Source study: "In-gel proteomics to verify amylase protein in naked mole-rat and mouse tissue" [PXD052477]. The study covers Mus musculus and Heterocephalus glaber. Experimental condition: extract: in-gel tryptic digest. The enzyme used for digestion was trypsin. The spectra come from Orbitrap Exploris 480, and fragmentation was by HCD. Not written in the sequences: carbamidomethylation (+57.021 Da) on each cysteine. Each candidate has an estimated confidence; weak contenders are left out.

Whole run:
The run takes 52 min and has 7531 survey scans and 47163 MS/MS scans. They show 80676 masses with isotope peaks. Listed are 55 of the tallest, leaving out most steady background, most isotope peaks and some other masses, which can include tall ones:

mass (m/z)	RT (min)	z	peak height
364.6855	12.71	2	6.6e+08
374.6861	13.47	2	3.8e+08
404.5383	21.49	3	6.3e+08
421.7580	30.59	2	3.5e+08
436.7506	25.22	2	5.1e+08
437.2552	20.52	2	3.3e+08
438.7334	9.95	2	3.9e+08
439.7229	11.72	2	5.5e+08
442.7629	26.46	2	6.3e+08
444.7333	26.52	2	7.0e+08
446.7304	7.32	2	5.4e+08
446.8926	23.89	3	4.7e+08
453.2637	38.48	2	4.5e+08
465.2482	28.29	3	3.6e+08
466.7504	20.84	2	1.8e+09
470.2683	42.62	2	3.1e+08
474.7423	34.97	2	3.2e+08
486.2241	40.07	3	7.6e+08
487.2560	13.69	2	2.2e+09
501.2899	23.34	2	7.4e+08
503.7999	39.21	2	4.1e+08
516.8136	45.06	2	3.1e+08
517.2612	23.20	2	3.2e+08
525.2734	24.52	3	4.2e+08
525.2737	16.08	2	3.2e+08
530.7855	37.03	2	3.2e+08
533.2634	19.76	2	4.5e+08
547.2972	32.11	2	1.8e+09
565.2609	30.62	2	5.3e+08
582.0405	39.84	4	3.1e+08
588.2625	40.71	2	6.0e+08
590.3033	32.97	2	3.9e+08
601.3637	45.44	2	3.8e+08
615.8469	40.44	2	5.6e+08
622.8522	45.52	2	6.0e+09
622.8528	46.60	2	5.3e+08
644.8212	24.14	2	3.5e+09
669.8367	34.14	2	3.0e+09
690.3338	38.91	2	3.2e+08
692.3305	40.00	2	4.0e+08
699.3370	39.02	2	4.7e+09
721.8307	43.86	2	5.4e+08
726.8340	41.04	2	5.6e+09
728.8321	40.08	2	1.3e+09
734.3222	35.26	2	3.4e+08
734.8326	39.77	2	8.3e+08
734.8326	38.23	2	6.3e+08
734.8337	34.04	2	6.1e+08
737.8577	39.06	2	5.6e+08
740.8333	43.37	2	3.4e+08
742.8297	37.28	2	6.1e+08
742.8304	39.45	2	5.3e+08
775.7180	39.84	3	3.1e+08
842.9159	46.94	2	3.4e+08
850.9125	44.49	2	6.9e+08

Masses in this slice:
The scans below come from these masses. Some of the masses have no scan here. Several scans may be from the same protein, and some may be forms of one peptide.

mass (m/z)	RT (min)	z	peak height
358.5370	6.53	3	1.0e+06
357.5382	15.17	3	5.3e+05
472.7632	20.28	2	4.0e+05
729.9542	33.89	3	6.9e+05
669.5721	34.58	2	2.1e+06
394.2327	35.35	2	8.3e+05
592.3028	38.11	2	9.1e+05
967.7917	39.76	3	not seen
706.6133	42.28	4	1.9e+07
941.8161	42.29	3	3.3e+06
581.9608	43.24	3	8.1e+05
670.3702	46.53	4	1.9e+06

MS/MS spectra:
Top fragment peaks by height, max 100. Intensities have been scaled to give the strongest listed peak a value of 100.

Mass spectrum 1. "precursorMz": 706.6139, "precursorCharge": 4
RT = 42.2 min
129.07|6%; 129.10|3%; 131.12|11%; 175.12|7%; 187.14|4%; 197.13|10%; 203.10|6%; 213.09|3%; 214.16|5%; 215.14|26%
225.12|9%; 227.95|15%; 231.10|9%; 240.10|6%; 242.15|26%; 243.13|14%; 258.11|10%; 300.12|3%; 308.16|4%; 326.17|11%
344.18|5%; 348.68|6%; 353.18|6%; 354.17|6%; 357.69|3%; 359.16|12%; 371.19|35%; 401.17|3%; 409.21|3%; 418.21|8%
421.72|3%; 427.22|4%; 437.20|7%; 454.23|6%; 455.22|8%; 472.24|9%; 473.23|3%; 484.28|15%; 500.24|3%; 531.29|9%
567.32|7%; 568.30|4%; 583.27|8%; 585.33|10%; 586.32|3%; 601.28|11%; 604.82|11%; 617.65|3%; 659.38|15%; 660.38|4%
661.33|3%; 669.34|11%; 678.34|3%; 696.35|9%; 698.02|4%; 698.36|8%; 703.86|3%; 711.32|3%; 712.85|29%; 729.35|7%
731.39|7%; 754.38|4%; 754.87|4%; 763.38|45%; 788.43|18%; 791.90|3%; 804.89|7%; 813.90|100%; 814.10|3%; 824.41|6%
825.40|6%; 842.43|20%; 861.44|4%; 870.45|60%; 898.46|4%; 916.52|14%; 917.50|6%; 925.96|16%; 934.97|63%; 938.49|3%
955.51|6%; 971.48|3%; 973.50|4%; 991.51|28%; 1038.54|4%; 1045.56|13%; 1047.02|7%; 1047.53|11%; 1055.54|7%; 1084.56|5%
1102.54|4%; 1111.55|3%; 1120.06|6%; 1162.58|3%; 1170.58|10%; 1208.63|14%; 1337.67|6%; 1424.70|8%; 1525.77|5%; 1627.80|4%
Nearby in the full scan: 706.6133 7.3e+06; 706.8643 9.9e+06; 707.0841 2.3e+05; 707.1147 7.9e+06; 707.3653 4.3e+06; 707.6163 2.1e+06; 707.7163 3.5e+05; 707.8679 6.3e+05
Interpreted peaks: {"y1": 175.12, "internal IT-CO": 187.14, "internal IT-H2O": 197.13, "internal TT": 203.10, "internal TE-H2O": 213.09, "a2": 214.16, "internal IT": 215.14, "b2-NH3": 225.12, "internal TE": 231.10, "internal QE-H2O": 240.10, "b2": 242.15, "internal EI": 243.13, "internal QE": 258.11, "internal EIT-H2O": 326.17, "internal EIT": 344.18, "b3-H2O": 353.18, "b3-NH3": 354.17, "internal TEQ": 359.16, "b3": 371.19, "y3": 418.21, "internal QEIT": 472.24, "b4": 484.28, "internal EQLE": 500.24, "y4": 531.29, "b5-H2O": 567.32, "b5-NH3": 568.30, "b5": 585.33, "y9++": 604.82, "y5": 659.38, "y16+++": 661.33, "y10++": 669.34, "y22++++": 678.34, "b6-H2O": 696.35, "y11-H2O++": 703.86, "y11++": 712.85, "y12-H2O++": 754.38, "y12-NH3++": 754.87, "y12++": 763.38, "y6": 788.43, "y13-H2O++": 804.89, "y13++": 813.90, "b7-H2O": 824.41, "b7-NH3": 825.40, "b7": 842.43, "y21+++": 861.44, "y14++": 870.45, "y7": 916.52, "y15-H2O++": 925.96, "y15++": 934.97, "b8-NH3": 938.49, "b8": 955.51, "y16++": 991.51, "y8": 1045.56, "y17-NH3++": 1047.02, "y17-NH3++ isotope": 1047.53, "y17++": 1055.54, "b9": 1084.56, "y18-NH3++": 1111.55, "y18++": 1120.06, "y19++": 1170.58, "y9": 1208.63, "y10": 1337.67, "y11": 1424.70, "y12": 1525.77}
Possible sequences:
- IQEITEQLEITTSEYEKEKLNER (confidence 99%)
Protein: 60 kDa heat shock protein, mitochondrial (Hspd1, A0AAX6SAG1, Heterocephalus glaber)

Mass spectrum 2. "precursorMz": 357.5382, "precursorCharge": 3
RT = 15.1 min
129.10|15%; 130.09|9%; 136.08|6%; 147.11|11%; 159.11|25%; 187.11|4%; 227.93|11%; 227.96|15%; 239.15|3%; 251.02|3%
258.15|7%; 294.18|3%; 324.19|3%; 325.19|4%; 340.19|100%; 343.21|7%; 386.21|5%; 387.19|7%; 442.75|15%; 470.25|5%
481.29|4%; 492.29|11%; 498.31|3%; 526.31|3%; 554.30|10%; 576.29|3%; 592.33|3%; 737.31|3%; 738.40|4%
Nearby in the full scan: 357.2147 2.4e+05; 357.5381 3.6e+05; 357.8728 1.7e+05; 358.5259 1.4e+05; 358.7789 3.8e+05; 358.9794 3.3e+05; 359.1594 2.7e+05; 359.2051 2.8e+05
Interpreted peaks: {"y1-H2O": 129.10, "y1-NH3": 130.09, "y1": 147.11, "a2": 159.11, "b2": 187.11, "y2-H2O": 258.15, "b6-H2O++": 325.19, "b3": 343.21, "y3-H2O": 386.21, "y3-NH3": 387.19, "y7++": 442.75, "internal RPNL": 481.29, "y8++": 492.29, "b5": 554.30}
Possible sequences:
- SVRPNLQEK (confidence 99%)
Protein: Sorbin and SH3 domain-containing protein 2 isoform X1 (Sorbs2, A0AAX6TIJ3, Heterocephalus glaber)

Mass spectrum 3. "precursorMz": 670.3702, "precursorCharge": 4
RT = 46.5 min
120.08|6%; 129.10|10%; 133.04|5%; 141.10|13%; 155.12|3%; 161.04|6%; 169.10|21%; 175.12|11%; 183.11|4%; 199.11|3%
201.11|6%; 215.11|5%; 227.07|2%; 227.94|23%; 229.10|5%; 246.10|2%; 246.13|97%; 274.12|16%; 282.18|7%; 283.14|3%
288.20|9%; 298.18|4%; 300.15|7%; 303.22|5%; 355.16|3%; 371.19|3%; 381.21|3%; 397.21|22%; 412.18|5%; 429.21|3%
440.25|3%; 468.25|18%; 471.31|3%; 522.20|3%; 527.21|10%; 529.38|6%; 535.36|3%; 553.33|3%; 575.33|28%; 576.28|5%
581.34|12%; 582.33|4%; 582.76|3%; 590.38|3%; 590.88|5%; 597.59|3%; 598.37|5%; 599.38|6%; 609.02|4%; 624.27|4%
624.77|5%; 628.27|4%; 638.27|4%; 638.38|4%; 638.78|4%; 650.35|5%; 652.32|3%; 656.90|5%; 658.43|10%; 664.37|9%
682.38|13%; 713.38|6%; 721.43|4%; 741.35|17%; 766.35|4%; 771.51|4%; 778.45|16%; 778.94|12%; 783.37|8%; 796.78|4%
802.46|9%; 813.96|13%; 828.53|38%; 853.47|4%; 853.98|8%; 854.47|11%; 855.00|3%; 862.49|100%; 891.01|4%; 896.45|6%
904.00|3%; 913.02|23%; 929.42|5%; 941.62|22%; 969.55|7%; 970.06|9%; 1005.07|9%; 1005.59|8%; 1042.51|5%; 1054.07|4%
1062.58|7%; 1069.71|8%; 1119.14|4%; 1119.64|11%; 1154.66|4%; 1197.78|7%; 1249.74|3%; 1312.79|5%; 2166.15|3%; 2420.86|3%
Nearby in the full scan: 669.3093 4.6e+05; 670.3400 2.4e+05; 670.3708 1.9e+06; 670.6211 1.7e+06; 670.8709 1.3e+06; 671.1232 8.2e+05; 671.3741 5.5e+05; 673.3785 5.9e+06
Interpreted peaks: {"a1": 133.04, "internal PA-CO": 141.10, "internal PA": 169.10, "y1": 175.12, "internal TP": 199.11, "a2": 246.13, "b2": 274.12, "internal IPA": 282.18, "internal ALD": 300.15, "y2": 303.22, "internal ALDA": 371.19, "internal PALD": 397.21, "internal PANE": 412.18, "internal PALDA": 468.25, "y8++": 471.31, "internal PANED": 527.21, "y4": 529.38, "y9++": 535.36, "y15+++": 575.33, "y10-H2O++": 590.38, "y10-NH3++": 590.88, "y10++": 599.38, "y16+++": 609.02, "b6-H2O": 652.32, "y11++": 656.90, "y5": 658.43, "y12++": 721.43, "b7": 741.35, "y6": 771.51, "y13++": 778.45, "y22+++": 802.46, "y14++": 813.96, "y7": 828.53, "y15-H2O++": 853.47, "y15-NH3++": 853.98, "y15++": 862.49, "y16-H2O++": 904.00, "y16++": 913.02, "y8": 941.62, "y17++": 969.55, "y17++ isotope": 970.06, "y18++": 1005.07, "y19-NH3++": 1054.07, "y19++": 1062.58, "y9": 1069.71, "y20++": 1119.14, "y20++ isotope": 1119.64, "y21++": 1154.66, "y10": 1197.78, "y11": 1312.79}
Possible sequences:
- CIPALDALTPANEDQKIGIEIIKR (confidence 99%)
Protein: 60 kDa heat shock protein, mitochondrial (Hspd1, A0AAX6SAG1, Heterocephalus glaber)

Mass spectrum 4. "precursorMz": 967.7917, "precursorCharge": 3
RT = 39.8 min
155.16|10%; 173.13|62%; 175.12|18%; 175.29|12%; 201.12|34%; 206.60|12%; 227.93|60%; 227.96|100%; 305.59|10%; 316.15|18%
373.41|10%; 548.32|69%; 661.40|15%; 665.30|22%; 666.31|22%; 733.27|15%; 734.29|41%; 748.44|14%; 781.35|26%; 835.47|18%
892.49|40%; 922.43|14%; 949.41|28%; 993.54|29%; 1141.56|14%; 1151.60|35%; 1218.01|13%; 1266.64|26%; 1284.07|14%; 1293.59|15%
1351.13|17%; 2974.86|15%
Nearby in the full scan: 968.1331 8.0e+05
Interpreted peaks: {"a2": 173.13, "y1": 175.12, "b2": 201.12, "b3": 316.15, "y4": 548.32, "y5": 661.40, "y6": 748.44, "y7": 835.47, "y8": 892.49, "y9": 993.54, "y21++": 1141.56, "y11": 1151.60, "y12": 1266.64}
Possible sequences:
- SLDSSETYSQHAQSLDGTTGSSIPLYR via the M+1 peak (confidence 90%)
Protein: Sorbin and SH3 domain-containing protein 2 isoform X1 (Sorbs2, A0AAX6TIJ3, Heterocephalus glaber)

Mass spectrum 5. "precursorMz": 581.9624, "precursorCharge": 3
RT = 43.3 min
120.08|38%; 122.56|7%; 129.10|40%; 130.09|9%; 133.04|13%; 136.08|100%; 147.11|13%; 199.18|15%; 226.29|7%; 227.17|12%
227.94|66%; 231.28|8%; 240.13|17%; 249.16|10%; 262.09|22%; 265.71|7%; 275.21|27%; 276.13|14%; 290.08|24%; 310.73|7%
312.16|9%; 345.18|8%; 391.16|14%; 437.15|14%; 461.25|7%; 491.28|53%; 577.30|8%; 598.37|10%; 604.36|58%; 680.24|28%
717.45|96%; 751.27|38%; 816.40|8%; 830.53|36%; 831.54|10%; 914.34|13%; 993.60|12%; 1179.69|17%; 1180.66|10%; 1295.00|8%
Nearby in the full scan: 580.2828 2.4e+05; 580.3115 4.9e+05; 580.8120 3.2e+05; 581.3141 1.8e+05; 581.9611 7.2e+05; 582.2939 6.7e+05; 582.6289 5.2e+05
Interpreted peaks: {"immonium F": 120.08, "y1-H2O": 129.10, "y1-NH3": 130.09, "a1": 133.04, "immonium Y": 136.08, "y1": 147.11, "internal IL-CO": 199.18, "internal IL": 227.17, "a2": 262.09, "y2": 275.21, "internal FQ": 276.13, "b2": 290.08, "internal FQD": 391.16, "b3": 437.15, "y4": 491.28, "y5": 604.36, "b5": 680.24, "y6": 717.45, "b6": 751.27, "y7": 830.53, "b7": 914.34, "y8": 993.60}
Possible sequences:
- CEFQDAYILLSEKK (confidence 99%)
Protein: 60 kDa heat shock protein, mitochondrial (Hspd1, A0AAX6SAG1, Heterocephalus glaber)

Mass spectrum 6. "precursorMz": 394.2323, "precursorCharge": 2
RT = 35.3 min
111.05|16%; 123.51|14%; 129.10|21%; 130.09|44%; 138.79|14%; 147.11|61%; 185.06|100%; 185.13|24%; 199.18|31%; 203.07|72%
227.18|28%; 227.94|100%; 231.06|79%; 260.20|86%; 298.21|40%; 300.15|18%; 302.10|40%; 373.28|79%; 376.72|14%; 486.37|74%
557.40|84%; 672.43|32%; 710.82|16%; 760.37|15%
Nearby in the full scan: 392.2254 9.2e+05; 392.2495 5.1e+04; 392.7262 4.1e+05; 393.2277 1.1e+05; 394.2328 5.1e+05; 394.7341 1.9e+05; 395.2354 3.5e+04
Interpreted peaks: {"y1-H2O": 129.10, "y1-NH3": 130.09, "y1": 147.11, "internal AL": 185.13, "internal LL-CO": 199.18, "a2": 203.07, "internal LL": 227.18, "b2": 231.06, "y2": 260.20, "internal ALL": 298.21, "b3": 302.10, "y3": 373.28, "y4": 486.37, "y5": 557.40, "y6": 672.43}
Possible sequences:
- DDALLLK (confidence 99%)
Protein: 60 kDa heat shock protein, mitochondrial (Hspd1, A0AAX6SAG1, Heterocephalus glaber)

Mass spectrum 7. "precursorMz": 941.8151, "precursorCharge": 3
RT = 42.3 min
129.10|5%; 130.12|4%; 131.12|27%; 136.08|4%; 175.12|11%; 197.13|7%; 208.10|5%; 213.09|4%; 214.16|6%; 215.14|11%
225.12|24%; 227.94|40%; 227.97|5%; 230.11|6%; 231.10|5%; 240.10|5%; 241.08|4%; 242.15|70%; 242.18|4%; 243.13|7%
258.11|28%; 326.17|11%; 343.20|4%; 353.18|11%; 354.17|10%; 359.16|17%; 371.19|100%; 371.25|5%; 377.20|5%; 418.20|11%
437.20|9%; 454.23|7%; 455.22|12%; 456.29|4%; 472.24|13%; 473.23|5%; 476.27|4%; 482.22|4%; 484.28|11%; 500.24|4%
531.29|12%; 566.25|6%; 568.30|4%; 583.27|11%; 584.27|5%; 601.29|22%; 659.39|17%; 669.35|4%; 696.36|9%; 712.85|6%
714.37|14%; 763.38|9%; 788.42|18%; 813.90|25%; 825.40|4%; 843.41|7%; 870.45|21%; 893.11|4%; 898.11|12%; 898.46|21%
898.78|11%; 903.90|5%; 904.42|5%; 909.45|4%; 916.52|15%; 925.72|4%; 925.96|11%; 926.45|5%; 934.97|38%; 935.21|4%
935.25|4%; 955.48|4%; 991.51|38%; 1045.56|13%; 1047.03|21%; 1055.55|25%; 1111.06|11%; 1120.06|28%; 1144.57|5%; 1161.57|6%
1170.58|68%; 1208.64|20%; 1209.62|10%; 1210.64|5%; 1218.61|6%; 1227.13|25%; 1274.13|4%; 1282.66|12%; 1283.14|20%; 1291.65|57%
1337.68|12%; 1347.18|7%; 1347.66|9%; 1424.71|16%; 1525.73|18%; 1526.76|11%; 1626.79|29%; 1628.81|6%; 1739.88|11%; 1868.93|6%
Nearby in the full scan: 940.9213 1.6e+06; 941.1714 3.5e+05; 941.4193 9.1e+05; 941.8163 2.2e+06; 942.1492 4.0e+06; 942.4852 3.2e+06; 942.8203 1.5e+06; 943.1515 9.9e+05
Same neutral mass as scan 1, in a different charge state and at about the same time. The peaks in common include scan 1's y12++, y13++, y14++, y15++, y16++, y17++, y18++ and y19++.
Interpreted peaks: {"immonium Y": 136.08, "y1": 175.12, "internal IT-H2O": 197.13, "internal TE-H2O": 213.09, "a2": 214.16, "internal IT": 215.14, "b2-NH3": 225.12, "internal QE-CO": 230.11, "internal TE": 231.10, "internal QE-H2O": 240.10, "b2": 242.15, "internal EI": 243.13, "internal QE": 258.11, "a3": 343.20, "b3-H2O": 353.18, "b3-NH3": 354.17, "internal TEQ": 359.16, "b3": 371.19, "y3": 418.20, "a4": 456.29, "internal QEIT": 472.24, "b4": 484.28, "internal EQLE": 500.24, "y4": 531.29, "b5-NH3": 568.30, "y5": 659.39, "y10++": 669.35, "b6-H2O": 696.36, "y11++": 712.85, "b6": 714.37, "y12++": 763.38, "y6": 788.42, "y13++": 813.90, "b7-NH3": 825.40, "y14++": 870.45, "y7": 916.52, "y15-H2O++": 925.96, "y15-NH3++": 926.45, "y15++": 934.97, "y16++": 991.51, "y8": 1045.56, "y17-NH3++": 1047.03, "y17++": 1055.55, "y18-H2O++": 1111.06, "y18++": 1120.06, "y19-H2O++": 1161.57, "y19++": 1170.58, "y9": 1208.64, "y20-NH3++": 1218.61, "y20++": 1227.13, "y21-H2O++": 1282.66, "y21-NH3++": 1283.14, "y21++": 1291.65, "y10": 1337.68, "y22-NH3++": 1347.18, "y11": 1424.71, "y12": 1525.73, "y13": 1626.79, "y14": 1739.88, "y15": 1868.93}
Possible sequences:
- IQEITEQLEITTSEYEKEKLNER (confidence 99%)
Protein: 60 kDa heat shock protein, mitochondrial (Hspd1, A0AAX6SAG1, Heterocephalus glaber)

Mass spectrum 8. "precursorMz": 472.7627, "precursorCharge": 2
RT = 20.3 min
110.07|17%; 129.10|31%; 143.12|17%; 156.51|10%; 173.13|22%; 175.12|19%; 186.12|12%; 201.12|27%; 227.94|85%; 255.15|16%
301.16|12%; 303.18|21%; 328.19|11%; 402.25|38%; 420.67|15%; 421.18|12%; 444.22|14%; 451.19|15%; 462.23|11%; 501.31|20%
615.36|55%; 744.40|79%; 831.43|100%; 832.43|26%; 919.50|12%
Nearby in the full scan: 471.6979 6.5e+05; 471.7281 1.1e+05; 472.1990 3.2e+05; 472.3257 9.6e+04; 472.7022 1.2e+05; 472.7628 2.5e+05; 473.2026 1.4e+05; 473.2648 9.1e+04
Interpreted peaks: {"a2": 173.13, "y1": 175.12, "b2": 201.12, "y2": 303.18, "y3": 402.25, "b4": 444.22, "y4": 501.31, "y5": 615.36, "y6": 744.40, "y7": 831.43}
Possible sequences:
- LSENVVQR (confidence 99%)
Protein: MICOS complex subunit MIC25 isoform X1 (Chchd6, A0AAX6SAD5, Heterocephalus glaber)

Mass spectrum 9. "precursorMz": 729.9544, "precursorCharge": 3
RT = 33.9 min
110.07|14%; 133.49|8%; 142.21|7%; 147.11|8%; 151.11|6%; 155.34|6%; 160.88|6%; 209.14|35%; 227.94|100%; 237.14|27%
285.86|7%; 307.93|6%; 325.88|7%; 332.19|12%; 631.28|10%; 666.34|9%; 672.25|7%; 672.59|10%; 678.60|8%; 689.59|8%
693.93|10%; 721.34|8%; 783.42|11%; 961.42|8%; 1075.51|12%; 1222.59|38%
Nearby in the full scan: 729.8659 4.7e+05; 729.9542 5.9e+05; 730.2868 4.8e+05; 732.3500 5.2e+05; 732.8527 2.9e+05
Interpreted peaks: no ion series assigned
Possible sequences: none found

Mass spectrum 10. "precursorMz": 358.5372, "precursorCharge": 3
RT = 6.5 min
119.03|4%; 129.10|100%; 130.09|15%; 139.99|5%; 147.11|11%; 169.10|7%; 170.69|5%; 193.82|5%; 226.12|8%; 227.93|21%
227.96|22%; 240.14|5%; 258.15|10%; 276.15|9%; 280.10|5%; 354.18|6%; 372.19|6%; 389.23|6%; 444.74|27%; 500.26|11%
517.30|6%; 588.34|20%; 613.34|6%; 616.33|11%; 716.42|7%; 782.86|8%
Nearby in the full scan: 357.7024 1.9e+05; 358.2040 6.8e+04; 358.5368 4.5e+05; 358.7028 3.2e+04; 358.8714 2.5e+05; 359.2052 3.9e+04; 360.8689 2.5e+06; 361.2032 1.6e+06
Interpreted peaks: {"y1-H2O": 129.10, "y1-NH3": 130.09, "y1": 147.11, "b2-NH3": 169.10, "b3-NH3": 226.12, "y2-H2O": 258.15, "y2": 276.15, "y3": 389.23, "y8++": 444.74, "y4": 517.30, "y5": 588.34, "y6": 716.42}
Possible sequences:
- GKGDKAQIEK (confidence 99%)
Protein: 60 kDa heat shock protein, mitochondrial (Hspd1, A0AAX6SAG1, Heterocephalus glaber)

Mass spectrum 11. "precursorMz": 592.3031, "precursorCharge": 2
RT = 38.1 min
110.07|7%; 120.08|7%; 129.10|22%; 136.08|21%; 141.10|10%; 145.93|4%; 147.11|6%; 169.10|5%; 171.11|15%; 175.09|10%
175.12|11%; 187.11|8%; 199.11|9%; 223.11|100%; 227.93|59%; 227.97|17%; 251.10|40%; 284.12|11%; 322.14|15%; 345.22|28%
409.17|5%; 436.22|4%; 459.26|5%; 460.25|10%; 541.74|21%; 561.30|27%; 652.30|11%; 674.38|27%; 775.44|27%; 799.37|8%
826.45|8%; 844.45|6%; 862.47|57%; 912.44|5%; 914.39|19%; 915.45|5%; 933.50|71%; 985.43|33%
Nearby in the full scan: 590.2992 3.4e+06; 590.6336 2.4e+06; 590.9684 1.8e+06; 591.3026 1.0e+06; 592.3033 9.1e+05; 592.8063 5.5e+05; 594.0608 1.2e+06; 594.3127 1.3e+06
Interpreted peaks: {"immonium Y": 136.08, "internal LG": 171.11, "y1": 175.12, "a2": 223.11, "b2": 251.10, "b3": 322.14, "y3": 345.22, "b4": 409.17, "y4": 460.25, "y5": 561.30, "y6": 674.38, "y7": 775.44, "y8-H2O": 844.45, "y8": 862.47, "y9": 933.50}
Possible sequences:
- SYASTLTDLGR (confidence 99%)
Protein: Sorbin and SH3 domain-containing protein 2 isoform X1 (Sorbs2, A0AAX6TIJ3, Heterocephalus glaber)

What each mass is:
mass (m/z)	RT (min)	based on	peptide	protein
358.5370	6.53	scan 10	GKGDKAQIEK	Hspd1
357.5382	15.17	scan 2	SVRPNLQEK	Sorbs2
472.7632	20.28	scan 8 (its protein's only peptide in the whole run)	LSENVVQR	Chchd6 (rests on one peptide)
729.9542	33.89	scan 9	unknown	-
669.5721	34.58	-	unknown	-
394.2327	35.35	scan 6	DDALLLK	Hspd1
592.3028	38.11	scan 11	SYASTLTDLGR	Sorbs2
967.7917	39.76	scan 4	SLDSSETYSQHAQSLDGTTGSSIPLYR via the M+1 peak	Sorbs2
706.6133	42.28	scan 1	IQEITEQLEITTSEYEKEKLNER	Hspd1
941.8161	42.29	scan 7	IQEITEQLEITTSEYEKEKLNER	Hspd1
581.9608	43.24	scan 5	CEFQDAYILLSEKK	Hspd1
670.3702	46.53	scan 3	CIPALDALTPANEDQKIGIEIIKR	Hspd1

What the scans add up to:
- Scans 1, 3, 5, 6, 7 and 10: 5 peptides of 60 kDa heat shock protein, mitochondrial (Hspd1, A0AAX6SAG1, Heterocephalus glaber). These scans cover residues 237-250, 353-369, 371-393 and 447-470 of its 573 residues.
- Scans 2, 4 and 11: 3 peptides of Sorbin and SH3 domain-containing protein 2 isoform X1 (Sorbs2, A0AAX6TIJ3, Heterocephalus glaber). These scans cover residues 72-80, 491-517 and 1398-1408 of its 1687 residues.